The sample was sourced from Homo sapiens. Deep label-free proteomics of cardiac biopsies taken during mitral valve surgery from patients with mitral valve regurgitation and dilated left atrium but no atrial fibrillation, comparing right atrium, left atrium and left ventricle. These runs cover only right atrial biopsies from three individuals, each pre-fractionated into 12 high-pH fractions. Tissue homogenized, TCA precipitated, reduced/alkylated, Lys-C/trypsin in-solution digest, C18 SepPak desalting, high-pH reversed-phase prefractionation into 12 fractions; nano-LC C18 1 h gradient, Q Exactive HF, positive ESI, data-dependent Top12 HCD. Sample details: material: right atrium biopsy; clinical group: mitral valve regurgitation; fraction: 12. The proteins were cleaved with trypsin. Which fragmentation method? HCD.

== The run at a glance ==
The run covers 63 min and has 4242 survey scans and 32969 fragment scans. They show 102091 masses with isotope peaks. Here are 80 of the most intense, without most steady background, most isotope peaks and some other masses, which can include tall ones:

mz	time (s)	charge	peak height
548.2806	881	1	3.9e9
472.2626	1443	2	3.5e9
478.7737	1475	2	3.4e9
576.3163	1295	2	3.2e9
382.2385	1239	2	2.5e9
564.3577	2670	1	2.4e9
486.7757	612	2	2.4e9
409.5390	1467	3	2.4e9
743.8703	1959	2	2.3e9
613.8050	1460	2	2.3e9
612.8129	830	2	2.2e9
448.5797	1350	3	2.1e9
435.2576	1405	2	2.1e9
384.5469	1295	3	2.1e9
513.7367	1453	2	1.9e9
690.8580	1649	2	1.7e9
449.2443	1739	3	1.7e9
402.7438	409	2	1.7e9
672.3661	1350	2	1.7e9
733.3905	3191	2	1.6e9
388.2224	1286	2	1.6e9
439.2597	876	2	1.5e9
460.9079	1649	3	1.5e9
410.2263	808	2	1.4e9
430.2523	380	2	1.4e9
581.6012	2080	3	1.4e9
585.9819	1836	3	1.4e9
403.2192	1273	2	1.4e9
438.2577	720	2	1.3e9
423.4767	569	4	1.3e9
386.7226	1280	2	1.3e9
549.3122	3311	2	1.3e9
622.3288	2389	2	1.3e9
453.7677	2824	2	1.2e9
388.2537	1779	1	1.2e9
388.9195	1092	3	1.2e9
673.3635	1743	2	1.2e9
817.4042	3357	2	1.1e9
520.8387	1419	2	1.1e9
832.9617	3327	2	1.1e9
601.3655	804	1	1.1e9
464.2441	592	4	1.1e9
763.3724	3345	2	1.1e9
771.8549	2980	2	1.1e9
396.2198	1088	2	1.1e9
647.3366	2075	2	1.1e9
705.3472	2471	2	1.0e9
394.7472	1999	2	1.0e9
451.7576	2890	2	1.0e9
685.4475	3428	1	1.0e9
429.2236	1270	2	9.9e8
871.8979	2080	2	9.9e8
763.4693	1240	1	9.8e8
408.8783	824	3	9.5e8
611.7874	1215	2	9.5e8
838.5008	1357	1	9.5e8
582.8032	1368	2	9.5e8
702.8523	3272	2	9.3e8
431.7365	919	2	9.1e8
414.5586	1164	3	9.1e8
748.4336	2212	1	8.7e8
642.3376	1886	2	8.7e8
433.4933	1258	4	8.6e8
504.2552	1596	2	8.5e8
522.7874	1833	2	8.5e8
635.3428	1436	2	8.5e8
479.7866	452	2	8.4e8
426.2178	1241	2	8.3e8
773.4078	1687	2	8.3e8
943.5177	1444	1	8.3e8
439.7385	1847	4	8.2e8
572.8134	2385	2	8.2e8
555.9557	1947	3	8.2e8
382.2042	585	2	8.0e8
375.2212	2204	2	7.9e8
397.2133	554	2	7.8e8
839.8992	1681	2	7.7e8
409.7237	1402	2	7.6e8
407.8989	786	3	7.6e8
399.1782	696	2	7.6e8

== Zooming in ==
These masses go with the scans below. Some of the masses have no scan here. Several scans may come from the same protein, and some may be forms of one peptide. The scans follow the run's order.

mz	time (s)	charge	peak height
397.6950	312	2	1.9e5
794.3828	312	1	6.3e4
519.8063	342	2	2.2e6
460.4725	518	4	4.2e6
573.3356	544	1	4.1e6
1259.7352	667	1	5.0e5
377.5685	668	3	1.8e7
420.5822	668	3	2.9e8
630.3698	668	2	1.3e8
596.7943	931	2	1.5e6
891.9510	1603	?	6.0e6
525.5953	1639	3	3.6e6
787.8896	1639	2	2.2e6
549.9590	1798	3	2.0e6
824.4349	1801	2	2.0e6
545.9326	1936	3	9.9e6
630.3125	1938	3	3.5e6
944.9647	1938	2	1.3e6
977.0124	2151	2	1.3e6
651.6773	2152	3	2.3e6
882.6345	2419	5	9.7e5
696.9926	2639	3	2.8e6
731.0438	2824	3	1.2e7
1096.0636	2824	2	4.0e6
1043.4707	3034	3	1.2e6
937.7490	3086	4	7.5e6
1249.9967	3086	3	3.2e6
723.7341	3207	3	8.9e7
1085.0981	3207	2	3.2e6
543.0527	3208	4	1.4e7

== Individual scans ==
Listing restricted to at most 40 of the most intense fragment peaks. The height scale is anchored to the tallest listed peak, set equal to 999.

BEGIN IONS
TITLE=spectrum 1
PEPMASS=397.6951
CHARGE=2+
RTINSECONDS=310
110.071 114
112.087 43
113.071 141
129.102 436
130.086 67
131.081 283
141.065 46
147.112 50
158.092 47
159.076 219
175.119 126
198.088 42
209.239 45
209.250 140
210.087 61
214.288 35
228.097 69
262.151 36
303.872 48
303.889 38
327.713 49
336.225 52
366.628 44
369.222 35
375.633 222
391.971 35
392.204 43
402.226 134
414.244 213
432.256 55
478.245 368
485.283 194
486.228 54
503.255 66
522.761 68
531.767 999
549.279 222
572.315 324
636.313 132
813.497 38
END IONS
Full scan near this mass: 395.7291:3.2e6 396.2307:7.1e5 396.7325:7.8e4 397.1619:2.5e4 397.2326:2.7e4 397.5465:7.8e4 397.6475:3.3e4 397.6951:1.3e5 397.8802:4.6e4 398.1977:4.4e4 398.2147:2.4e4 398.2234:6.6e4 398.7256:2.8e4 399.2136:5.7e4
Identified fragments: Imm-R-NH3 at 112.09, a2 at 131.08, b2-H2O at 141.07, y1-NH3 at 158.09, b2 at 159.08, y1 at 175.12, b3-H2O at 228.10, y4-CH4SO at 414.24, y4 at 478.25, y5-CH4SO at 485.28, y5 at 549.28, y6-CH4SO at 572.32, y6 at 636.31
Leading candidate: GTSAGM[+15.9949]VR (85%)
Protein: Protein FAM118B (FAM118B, Q9BPY3)

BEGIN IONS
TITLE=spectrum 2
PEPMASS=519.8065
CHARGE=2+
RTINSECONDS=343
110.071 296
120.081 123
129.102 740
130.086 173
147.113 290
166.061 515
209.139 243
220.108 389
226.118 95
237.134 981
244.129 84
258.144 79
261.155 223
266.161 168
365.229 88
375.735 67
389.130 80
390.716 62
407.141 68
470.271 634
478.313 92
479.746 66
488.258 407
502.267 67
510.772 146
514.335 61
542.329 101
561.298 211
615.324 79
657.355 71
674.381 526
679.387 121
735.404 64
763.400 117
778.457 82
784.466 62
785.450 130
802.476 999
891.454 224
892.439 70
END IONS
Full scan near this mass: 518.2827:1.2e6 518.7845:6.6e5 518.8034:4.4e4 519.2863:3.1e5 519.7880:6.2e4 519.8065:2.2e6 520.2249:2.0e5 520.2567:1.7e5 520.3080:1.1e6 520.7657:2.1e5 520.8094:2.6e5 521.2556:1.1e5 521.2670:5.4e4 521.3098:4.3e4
Identified fragments: Imm-H at 110.07, y1-H2O at 129.10, y1-NH3 at 130.09, y1 at 147.11, a2 at 209.14, b2 at 237.13, y2-NH3 at 244.13, y2 at 261.16, int HK at 266.16, b3 at 365.23, y8++ at 470.27, b4 at 478.31, y5 at 561.30, y6-NH3 at 657.36, y6 at 674.38, b6 at 679.39, b7 at 778.46, y7-H2O at 784.47, y7-NH3 at 785.45, y7 at 802.48
Leading candidate: VHKISNVNK (99%)
Protein: Alpha-actinin-1 (ACTN1, P12814)

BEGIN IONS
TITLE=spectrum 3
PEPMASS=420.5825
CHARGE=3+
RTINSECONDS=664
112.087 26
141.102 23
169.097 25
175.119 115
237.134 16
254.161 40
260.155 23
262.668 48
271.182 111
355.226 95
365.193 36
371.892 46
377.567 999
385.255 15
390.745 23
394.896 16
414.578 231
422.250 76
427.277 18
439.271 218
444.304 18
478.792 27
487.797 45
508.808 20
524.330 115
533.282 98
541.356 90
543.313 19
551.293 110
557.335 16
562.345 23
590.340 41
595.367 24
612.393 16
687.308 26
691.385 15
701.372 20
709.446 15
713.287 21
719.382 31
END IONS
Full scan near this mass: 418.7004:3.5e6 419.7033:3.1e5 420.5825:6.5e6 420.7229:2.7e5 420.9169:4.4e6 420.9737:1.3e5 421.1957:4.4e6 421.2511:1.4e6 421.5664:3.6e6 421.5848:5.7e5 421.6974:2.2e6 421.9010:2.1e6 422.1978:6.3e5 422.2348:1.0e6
Identified fragments: Imm-R-NH3 at 112.09, int PA-CO at 141.10, int PA at 169.10, y1 at 175.12, int PR at 254.16, y4-NH3++ at 262.67, y4++ at 271.18, y6++ at 355.23, b3-H2O at 365.19, y10+++ at 377.57, y7++ at 390.75, parent-H2O+++ at 414.58, int PRPA at 422.25, y3-NH3 at 427.28, y8++ at 439.27, y3 at 444.30, y9-NH3++ at 508.81, y4-NH3 at 524.33, b5-H2O at 533.28, y4 at 541.36, b10++ at 543.31, b5 at 551.29, y10-NH3++ at 557.34, int PRPAPA at 590.34, y5-NH3 at 595.37, y5 at 612.39, a7 at 691.39, b7-H2O at 701.37, y6 at 709.45, b7 at 719.38
Leading candidate: EPRPAPAPIRR (99%)
Protein: Troponin I, cardiac muscle (TNNI3, P19429)

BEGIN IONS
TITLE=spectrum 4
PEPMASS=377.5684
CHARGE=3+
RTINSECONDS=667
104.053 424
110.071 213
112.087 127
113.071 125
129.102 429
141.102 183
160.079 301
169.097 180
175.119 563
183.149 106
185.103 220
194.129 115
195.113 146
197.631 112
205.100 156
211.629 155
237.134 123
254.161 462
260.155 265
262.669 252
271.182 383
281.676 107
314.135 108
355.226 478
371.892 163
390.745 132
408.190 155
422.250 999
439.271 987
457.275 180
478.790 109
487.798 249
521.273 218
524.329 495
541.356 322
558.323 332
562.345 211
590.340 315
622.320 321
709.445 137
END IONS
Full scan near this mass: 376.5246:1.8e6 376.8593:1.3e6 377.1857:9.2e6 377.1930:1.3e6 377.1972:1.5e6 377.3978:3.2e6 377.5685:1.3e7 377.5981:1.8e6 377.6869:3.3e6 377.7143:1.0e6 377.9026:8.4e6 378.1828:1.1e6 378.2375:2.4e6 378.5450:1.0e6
Compared with scan 3, this peptide measures about 129.04 Da lighter. The two peak together, so the shorter may have broken off the longer in the ion source. The peaks in common include that scan's y1, y4, y4++, y6, y6++, y7++ and y8++. Shifted by that mass, divided by the ion's charge: that scan's b5 to 422.25 (b4 here), b7 to 590.34 (b6 here), b10++ to 478.79 (b9++ here).
Identified fragments: Imm-R-NH3 at 112.09, int PA-CO at 141.10, int PA at 169.10, y1 at 175.12, b4++ at 211.63, b2-NH3 at 237.13, b2 at 254.16, b5++ at 260.16, y4-NH3++ at 262.67, y4++ at 271.18, y6++ at 355.23, parent-NH3+++ at 371.89, y7++ at 390.75, b4 at 422.25, y8++ at 439.27, b9++ at 478.79, y4-NH3 at 524.33, y4 at 541.36, a6 at 562.35, b6 at 590.34, y6 at 709.45
Leading candidate: PRPAPAPIRR (99%)
Protein: Troponin I, cardiac muscle (TNNI3, P19429)

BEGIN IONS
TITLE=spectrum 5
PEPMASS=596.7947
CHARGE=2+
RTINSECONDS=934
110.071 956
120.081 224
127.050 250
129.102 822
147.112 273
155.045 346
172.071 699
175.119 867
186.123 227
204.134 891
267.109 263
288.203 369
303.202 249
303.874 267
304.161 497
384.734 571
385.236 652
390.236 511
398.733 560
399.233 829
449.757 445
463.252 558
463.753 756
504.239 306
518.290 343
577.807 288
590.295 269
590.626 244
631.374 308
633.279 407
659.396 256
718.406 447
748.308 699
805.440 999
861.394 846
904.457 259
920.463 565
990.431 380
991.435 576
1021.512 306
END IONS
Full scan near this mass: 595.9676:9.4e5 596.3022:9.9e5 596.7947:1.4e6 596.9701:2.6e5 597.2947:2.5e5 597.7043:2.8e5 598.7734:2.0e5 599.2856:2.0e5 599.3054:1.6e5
Identified fragments: y1-H2O at 129.10, y1 at 147.11, b2-NH3 at 155.05, b2 at 172.07, y2-H2O at 186.12, y2 at 204.13, y3 at 303.20, y4 at 390.24, y5 at 518.29, y6 at 631.37, y7 at 718.41, y8 at 805.44, y9 at 920.46, y10 at 1021.51
Leading candidate: GNTDSSLQSVGK (99%)
Protein: A-kinase anchor protein 13 (AKAP13, Q12802)
Apparently also in the isolation window: FRKVQHELDEAEER (3+, m/z 595.97): y1 at 175.12, y2 at 304.16, y4 at 504.24, y5 at 633.28, b5 at 659.40, y6 at 748.31, y7 at 861.39, y8 at 990.43

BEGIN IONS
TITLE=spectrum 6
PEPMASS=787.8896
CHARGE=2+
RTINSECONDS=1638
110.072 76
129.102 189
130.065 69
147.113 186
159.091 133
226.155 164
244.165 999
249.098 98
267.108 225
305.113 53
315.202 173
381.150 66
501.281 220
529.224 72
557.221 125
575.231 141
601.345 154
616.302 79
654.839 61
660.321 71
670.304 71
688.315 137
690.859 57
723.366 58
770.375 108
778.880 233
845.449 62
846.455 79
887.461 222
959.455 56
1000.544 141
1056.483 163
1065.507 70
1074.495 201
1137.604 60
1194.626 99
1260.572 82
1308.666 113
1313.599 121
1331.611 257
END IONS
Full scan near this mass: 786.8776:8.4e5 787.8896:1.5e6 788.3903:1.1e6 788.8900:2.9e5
Identified fragments: Imm-H at 110.07, y1-H2O at 129.10, y1 at 147.11, Imm-W at 159.09, y2-H2O at 226.16, y2 at 244.17, b2-H2O at 249.10, b2 at 267.11, y3 at 315.20, b3 at 381.15, y4 at 501.28, b5-H2O at 557.22, b5 at 575.23, y5 at 616.30, y12++ at 654.84, a6 at 660.32, b6-H2O at 670.30, b6 at 688.32, y13++ at 723.37, parent-H2O++ at 778.88, y8 at 887.46, y9 at 1000.54, b10-H2O at 1056.48, b10 at 1074.50, y10 at 1137.60, y11 at 1194.63, b11 at 1260.57, y12 at 1308.67, b12-H2O at 1313.60, b12 at 1331.61
Leading candidate: EHNGHITGIDWAPK (99%)
Protein: Actin-related protein 2/3 complex subunit 1A (ARPC1A, Q92747)

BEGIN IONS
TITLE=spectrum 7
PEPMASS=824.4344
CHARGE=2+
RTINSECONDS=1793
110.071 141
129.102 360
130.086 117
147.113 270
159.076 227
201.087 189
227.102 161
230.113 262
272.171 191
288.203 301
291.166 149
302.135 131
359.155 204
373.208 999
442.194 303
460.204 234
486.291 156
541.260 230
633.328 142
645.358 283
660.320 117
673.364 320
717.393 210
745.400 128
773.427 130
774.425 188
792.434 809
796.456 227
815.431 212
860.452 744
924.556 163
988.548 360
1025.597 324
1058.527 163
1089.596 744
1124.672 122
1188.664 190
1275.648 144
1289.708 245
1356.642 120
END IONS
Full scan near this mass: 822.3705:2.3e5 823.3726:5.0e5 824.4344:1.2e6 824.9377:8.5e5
Identified fragments: y1-H2O at 129.10, y1-NH3 at 130.09, y1 at 147.11, b2 at 159.08, int AE at 201.09, int PE at 227.10, b3 at 230.11, int AET at 302.14, b4 at 359.16, y3 at 373.21, b5-H2O at 442.19, b5 at 460.20, y4 at 486.29, b6-H2O at 541.26, y5 at 633.33, y12++ at 645.36, b7 at 660.32, y14++ at 745.40, parent-CH4SO++ at 792.43, y8-CH4SO at 796.46, parent-H2O++ at 815.43, y8 at 860.45, y9-CH4SO at 924.56, y9 at 988.55, y10-CH4SO at 1025.60, y10 at 1089.60, y11-CH4SO at 1124.67, y11 at 1188.66, y12 at 1289.71
Leading candidate: SAAETVTKGGIM[+15.9949]LPEK (99%)
Protein: 10 kDa heat shock protein, mitochondrial (HSPE1, P61604)

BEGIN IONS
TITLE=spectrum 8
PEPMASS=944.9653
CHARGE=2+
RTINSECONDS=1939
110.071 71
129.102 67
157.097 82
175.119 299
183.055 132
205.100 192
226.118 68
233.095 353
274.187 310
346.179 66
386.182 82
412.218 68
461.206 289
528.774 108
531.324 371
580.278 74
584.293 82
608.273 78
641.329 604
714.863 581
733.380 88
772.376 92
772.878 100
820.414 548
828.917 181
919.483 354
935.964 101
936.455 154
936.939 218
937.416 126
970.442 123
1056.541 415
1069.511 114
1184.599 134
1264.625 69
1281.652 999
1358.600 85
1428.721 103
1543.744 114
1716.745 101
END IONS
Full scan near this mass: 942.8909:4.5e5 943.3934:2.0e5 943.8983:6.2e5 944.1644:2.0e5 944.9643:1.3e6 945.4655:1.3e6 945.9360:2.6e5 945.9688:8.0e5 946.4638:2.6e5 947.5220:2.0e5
Identified fragments: Imm-H at 110.07, y1 at 175.12, a2 at 205.10, int PQ at 226.12, b2 at 233.10, y2 at 274.19, b3 at 346.18, b4 at 461.21, y9++ at 528.77, y4 at 531.32, a5 at 580.28, y10-NH3++ at 584.29, b5 at 608.27, y11++ at 641.33, y12++ at 714.86, y6 at 733.38, y13++ at 772.38, y13++ M+1 at 772.88, y7 at 820.41, y14++ at 828.92, y8 at 919.48, parent-H2O++ at 935.96, parent-NH3++ at 936.46, b8 at 970.44, y9 at 1056.54, b9 at 1069.51, y10 at 1184.60, y11-NH3 at 1264.63, y11 at 1281.65, b12 at 1358.60, y12 at 1428.72, y13 at 1543.74
Leading candidate: TMLDFPQHVSSDKEVR (99%)
Protein: Neurolysin, mitochondrial (NLN, Q9BYT8)

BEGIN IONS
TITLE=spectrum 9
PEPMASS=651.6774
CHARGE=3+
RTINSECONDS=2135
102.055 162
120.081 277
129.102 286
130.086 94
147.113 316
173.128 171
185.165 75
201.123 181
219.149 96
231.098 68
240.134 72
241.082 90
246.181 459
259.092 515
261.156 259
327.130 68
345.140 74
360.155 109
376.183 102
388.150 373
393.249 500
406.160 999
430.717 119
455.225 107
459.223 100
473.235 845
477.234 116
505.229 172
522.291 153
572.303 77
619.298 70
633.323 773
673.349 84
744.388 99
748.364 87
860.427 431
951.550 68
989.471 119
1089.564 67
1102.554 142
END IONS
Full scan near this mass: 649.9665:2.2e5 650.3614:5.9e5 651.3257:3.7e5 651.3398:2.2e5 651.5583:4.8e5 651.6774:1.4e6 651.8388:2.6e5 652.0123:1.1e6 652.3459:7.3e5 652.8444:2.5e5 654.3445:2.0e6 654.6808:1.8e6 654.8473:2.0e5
Identified fragments: a1 at 102.06, y1-H2O at 129.10, y1-NH3 at 130.09, y1 at 147.11, b2-H2O at 240.13, y2 at 261.16, int PN[+0.9840]N at 327.13, y3 at 376.18, y4-H2O at 455.23, y4 at 473.24, y5 at 572.30, y6 at 673.35, y7 at 744.39, b9 at 951.55
Leading candidate: EKLIAPVAEEEATVPN[+0.9840]NK (85%)
Protein: L-lactate dehydrogenase B chain (LDHB, P07195)

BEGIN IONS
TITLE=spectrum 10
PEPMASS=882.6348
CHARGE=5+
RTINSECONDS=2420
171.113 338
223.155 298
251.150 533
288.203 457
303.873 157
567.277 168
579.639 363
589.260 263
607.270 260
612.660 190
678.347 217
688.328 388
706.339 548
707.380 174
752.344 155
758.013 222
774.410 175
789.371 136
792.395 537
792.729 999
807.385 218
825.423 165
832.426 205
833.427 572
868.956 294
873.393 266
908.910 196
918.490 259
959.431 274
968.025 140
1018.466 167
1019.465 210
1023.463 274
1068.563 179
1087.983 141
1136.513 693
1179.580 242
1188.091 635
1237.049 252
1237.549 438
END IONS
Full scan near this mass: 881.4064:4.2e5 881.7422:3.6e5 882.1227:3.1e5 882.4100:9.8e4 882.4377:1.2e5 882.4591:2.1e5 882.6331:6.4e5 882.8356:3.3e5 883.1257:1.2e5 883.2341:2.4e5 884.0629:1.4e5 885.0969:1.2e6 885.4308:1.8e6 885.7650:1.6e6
Identified fragments: a2 at 223.16, b2 at 251.15, b15+++ at 579.64, b16+++ at 612.66, y21+++ at 758.01, b15++ at 868.96, y16++ at 873.39, y17++ at 908.91, b16++ at 918.49, y18++ at 959.43, b17++ at 968.03, y19++ at 1023.46, b19++ at 1068.56, y20++ at 1087.98, y21++ at 1136.51, y23++ at 1237.05, y23++ M+1 at 1237.55
Leading candidate: HLPNLQTHKENPVLDVVSNPEQTAGEERGDGNSGFNEHLK with an M+2 precursor (90%)
Protein: TP53-binding protein 1 (TP53BP1, Q12888)

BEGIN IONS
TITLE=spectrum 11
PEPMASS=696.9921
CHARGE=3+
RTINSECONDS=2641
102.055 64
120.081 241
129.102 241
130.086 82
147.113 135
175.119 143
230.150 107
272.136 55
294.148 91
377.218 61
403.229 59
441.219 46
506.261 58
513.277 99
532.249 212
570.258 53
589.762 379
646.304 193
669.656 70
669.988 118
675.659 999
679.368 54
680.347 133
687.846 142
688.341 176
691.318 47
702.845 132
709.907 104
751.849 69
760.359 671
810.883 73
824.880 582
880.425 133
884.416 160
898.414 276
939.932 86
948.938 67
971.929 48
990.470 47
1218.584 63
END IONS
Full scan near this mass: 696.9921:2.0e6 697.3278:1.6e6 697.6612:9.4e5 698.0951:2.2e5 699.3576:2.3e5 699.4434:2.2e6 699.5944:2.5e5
Identified fragments: Imm-E at 102.06, Imm-F at 120.08, y1-H2O at 129.10, y1-NH3 at 130.09, y1 at 147.11, y2-CH4SO at 230.15, b2 at 272.14, y2 at 294.15, y3-CH4SO at 377.22, y3 at 441.22, y4-CH4SO at 506.26, b8++ at 532.25, y4 at 570.26, b9++ at 589.76, b10++ at 646.30, parent-CH4SO+++ at 675.66, parent-NH3+++ at 691.32, b11++ at 702.85, b12-NH3++ at 751.85, b12++ at 760.36, b13++ at 824.88, b14++ at 898.41, b15++ at 971.93
Leading candidate: RDRTQQYDDLIDEFM[+15.9949]K (99%)
Protein: NAD-dependent malic enzyme, mitochondrial (ME2, P23368)

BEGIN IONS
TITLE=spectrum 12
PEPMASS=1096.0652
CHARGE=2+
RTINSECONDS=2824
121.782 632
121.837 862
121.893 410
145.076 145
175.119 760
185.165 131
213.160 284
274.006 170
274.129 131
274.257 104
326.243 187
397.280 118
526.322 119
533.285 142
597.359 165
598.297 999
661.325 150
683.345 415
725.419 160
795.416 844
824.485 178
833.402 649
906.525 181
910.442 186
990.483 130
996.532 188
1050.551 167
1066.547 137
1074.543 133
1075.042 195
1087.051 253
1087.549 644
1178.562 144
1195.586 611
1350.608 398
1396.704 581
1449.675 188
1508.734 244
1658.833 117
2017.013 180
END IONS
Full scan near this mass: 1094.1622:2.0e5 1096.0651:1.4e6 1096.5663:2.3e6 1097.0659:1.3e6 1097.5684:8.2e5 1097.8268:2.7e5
Identified fragments: y1 at 175.12, a2 at 185.17, b2 at 213.16, b3 at 326.24, b4 at 397.28, b5 at 526.32, y4 at 533.29, b6 at 597.36, y9++ at 598.30, b7 at 725.42, y6 at 795.42, b8 at 824.49, y14++ at 833.40, y7 at 910.44, b10 at 996.53, y8 at 1066.55, parent-H2O++ at 1087.05, parent-NH3++ at 1087.55, y9-NH3 at 1178.56, y9 at 1195.59, y11-NH3 at 1350.61, b13 at 1396.70, y12-NH3 at 1449.68, b15 at 1658.83, b18 at 2017.01
Leading candidate: LVLAEAQVGDERDYVC[+57.0215]VVR (99%)
Protein: Basal cell adhesion molecule (BCAM, P50895)

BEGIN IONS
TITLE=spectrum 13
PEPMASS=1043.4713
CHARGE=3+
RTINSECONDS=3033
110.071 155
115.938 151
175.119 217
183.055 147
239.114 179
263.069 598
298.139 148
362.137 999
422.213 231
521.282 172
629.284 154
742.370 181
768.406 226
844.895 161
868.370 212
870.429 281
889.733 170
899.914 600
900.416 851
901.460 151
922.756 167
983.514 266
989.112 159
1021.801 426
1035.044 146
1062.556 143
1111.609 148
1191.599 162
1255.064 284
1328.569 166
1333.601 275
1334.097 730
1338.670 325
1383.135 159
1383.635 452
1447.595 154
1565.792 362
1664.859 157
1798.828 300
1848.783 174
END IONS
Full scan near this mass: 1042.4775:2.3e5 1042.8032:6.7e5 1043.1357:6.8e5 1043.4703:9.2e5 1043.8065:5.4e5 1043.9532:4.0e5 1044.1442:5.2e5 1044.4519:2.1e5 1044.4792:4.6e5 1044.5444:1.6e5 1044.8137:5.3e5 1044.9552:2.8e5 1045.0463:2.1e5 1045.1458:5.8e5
Identified fragments: Imm-H at 110.07, y1 at 175.12, b2 at 263.07, b3-CH4SO at 298.14, b3 at 362.14, y4 at 629.28, y5 at 742.37, y6 at 870.43, y14++ at 899.91, y14++ M+1 at 900.42, y7 at 983.51, y8 at 1111.61, b12 at 1328.57, y22++ at 1333.60, y22++ M+1 at 1334.10, y23++ at 1383.14, y23++ M+1 at 1383.64, y14 at 1798.83
Leading candidate: M[+15.9949]DVVGTGQC[+57.0215]HNIPC[+57.0215]EEGDKLQLFC[+57.0215]FR with an M+2 precursor (90%)
Protein: Gamma-interferon-inducible protein 16 (IFI16, Q16666)

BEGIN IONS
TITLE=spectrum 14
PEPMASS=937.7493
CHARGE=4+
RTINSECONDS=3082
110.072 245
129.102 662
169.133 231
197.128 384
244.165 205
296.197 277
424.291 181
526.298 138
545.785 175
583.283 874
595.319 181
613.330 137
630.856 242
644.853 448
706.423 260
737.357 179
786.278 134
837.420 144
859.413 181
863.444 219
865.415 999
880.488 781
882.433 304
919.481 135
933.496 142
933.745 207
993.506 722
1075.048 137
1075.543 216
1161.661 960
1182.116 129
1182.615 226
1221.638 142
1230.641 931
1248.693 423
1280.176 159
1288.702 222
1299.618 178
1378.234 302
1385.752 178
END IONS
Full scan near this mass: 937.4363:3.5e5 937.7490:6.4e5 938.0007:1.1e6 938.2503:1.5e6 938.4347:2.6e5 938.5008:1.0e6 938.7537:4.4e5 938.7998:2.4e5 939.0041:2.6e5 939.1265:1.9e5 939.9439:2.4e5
Identified fragments: Imm-H at 110.07, y1-H2O at 129.10, int PV-CO at 169.13, int PV at 197.13, y2 at 244.17, int PVV at 296.20, int KPVV at 424.29, y5 at 526.30, b10++ at 545.79, b5 at 583.28, b11++ at 595.32, y6 at 613.33, b12++ at 644.85, b7 at 737.36, a8 at 837.42, b8 at 865.42, y9 at 880.49, parent-NH3++++ at 933.50, parent-NH3++++ M+1 at 933.75, b9 at 993.51, y21++ at 1075.05, y21++ M+1 at 1075.54, y12 at 1161.66, b22++ at 1182.12, b22++ M+1 at 1182.62, y24-H2O++ at 1221.64, y24++ at 1230.64, y13 at 1248.69, y25++ at 1280.18, b12 at 1288.70, y27++ at 1378.23, b13 at 1385.75
Leading candidate: RPEAEPGQKPVVPTLYVTEAEAHSPALPGLSGPQPK (90%)
Protein: Isoform 3 of Obscurin (OBSCN, Q5VST9-3)

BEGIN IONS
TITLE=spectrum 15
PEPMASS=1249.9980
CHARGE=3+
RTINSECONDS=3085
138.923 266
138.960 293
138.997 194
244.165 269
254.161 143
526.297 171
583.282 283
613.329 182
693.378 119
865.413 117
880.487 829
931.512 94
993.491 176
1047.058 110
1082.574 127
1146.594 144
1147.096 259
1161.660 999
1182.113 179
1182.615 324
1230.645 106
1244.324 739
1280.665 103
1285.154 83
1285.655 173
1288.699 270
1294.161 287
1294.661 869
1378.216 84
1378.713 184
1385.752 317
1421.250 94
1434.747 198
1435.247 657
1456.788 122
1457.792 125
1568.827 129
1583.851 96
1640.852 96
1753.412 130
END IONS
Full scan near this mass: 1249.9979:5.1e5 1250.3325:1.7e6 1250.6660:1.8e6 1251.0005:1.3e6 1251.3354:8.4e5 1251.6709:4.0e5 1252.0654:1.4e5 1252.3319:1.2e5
The same neutral mass as scan 14, at another charge and at about the same time. Shared peaks include that scan's b13, b22++, y2, y5, y6, y9, y12 and y24++.
Identified fragments: y2 at 244.17, b2 at 254.16, y5 at 526.30, b5 at 583.28, y6 at 613.33, b13++ at 693.38, b8 at 865.41, y9 at 880.49, b17++ at 931.51, b21++ at 1146.59, b21++ M+1 at 1147.10, y12 at 1161.66, b22++ at 1182.11, b22++ M+1 at 1182.62, y24++ at 1230.65, parent-NH3+++ at 1244.32, b24-H2O++ at 1285.15, b24-NH3++ at 1285.66, b12 at 1288.70, b24++ at 1294.16, b24++ M+1 at 1294.66, b26++ at 1378.22, b26++ M+1 at 1378.71, b13 at 1385.75, b27++ at 1434.75, b27++ M+1 at 1435.25, y15 at 1456.79, y15 M+1 at 1457.79
Leading candidate: RPEAEPGQKPVVPTLYVTEAEAHSPALPGLSGPQPK (90%)
Protein: Isoform 3 of Obscurin (OBSCN, Q5VST9-3)

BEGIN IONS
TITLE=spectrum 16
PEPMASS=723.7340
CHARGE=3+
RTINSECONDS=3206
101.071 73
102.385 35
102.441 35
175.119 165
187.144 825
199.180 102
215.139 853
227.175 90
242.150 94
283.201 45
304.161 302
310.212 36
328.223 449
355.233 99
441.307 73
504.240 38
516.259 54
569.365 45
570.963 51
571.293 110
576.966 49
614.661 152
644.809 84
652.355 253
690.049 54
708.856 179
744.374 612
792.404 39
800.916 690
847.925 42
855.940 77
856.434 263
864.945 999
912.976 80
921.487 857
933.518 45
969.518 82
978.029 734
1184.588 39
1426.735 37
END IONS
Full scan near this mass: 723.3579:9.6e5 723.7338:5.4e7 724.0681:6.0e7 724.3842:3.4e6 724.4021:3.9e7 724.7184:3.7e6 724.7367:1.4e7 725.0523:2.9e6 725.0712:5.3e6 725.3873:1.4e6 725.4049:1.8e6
Identified fragments: Imm-Q at 101.07, y1 at 175.12, a2 at 187.14, int LL-CO at 199.18, b2 at 215.14, int LL at 227.18, int LQ at 242.15, y2 at 304.16, b3-H2O at 310.21, b3 at 328.22, int LLQ at 355.23, b4 at 441.31, y4 at 504.24, y8++ at 516.26, b5 at 569.37, y15+++ at 614.66, y10++ at 644.81, y16+++ at 652.36, y17+++ at 690.05, y11++ at 708.86, y12++ at 744.37, y13-NH3++ at 792.40, y13++ at 800.92, y14-H2O++ at 855.94, y14-NH3++ at 856.43, y14++ at 864.95, y15-NH3++ at 912.98, y15++ at 921.49, b16++ at 933.52, y16-NH3++ at 969.52, y16++ at 978.03
Leading candidate: TLLLQIAKQELEREAEER (99%)
Protein: Troponin I, cardiac muscle (TNNI3, P19429)

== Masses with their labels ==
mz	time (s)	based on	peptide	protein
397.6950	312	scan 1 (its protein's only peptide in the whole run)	GTSAGM[+15.9949]VR	FAM118B (rests on one peptide)
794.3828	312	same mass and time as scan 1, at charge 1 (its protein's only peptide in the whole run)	GTSAGM[+15.9949]VR	FAM118B (rests on one peptide)
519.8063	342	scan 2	VHKISNVNK	ACTN1
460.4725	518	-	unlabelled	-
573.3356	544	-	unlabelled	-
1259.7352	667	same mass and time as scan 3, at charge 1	EPRPAPAPIRR	TNNI3
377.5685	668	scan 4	PRPAPAPIRR	TNNI3
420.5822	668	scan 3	EPRPAPAPIRR	TNNI3
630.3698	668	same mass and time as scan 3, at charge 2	EPRPAPAPIRR	TNNI3
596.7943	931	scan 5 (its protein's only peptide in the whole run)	GNTDSSLQSVGK	AKAP13 (rests on one peptide)
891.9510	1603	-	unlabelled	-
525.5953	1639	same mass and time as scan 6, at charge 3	EHNGHITGIDWAPK	ARPC1A
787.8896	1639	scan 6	EHNGHITGIDWAPK	ARPC1A
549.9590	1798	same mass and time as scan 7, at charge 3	SAAETVTKGGIM[+15.9949]LPEK	HSPE1
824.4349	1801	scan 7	SAAETVTKGGIM[+15.9949]LPEK	HSPE1
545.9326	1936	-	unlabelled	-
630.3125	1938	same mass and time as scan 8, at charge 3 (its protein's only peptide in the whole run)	TMLDFPQHVSSDKEVR	NLN (rests on one peptide)
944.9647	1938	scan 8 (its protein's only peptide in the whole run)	TMLDFPQHVSSDKEVR	NLN (rests on one peptide)
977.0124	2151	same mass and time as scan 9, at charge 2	EKLIAPVAEEEATVPN[+0.9840]NK	LDHB
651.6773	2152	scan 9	EKLIAPVAEEEATVPN[+0.9840]NK	LDHB
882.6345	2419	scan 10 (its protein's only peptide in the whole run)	HLPNLQTHKENPVLDVVSNPEQTAGEERGDGNSGFNEHLK with an M+2 precursor	TP53BP1 (rests on one peptide)
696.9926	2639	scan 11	RDRTQQYDDLIDEFM[+15.9949]K	ME2
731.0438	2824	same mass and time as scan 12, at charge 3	LVLAEAQVGDERDYVC[+57.0215]VVR	BCAM
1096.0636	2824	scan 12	LVLAEAQVGDERDYVC[+57.0215]VVR	BCAM
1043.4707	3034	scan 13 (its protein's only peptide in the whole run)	M[+15.9949]DVVGTGQC[+57.0215]HNIPC[+57.0215]EEGDKLQLFC[+57.0215]FR with an M+2 precursor	IFI16 (rests on one peptide)
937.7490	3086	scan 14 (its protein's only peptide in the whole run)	RPEAEPGQKPVVPTLYVTEAEAHSPALPGLSGPQPK	OBSCN (rests on one peptide)
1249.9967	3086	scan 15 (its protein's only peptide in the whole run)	RPEAEPGQKPVVPTLYVTEAEAHSPALPGLSGPQPK	OBSCN (rests on one peptide)
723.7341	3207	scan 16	TLLLQIAKQELEREAEER	TNNI3
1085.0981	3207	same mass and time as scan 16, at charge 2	TLLLQIAKQELEREAEER	TNNI3
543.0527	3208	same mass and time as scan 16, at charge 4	TLLLQIAKQELEREAEER	TNNI3

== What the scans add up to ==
- Scans 3, 4 and 16: 3 peptides of Troponin I, cardiac muscle (TNNI3, P19429). These scans cover residues 11-21 and 51-68 of its 210 residues.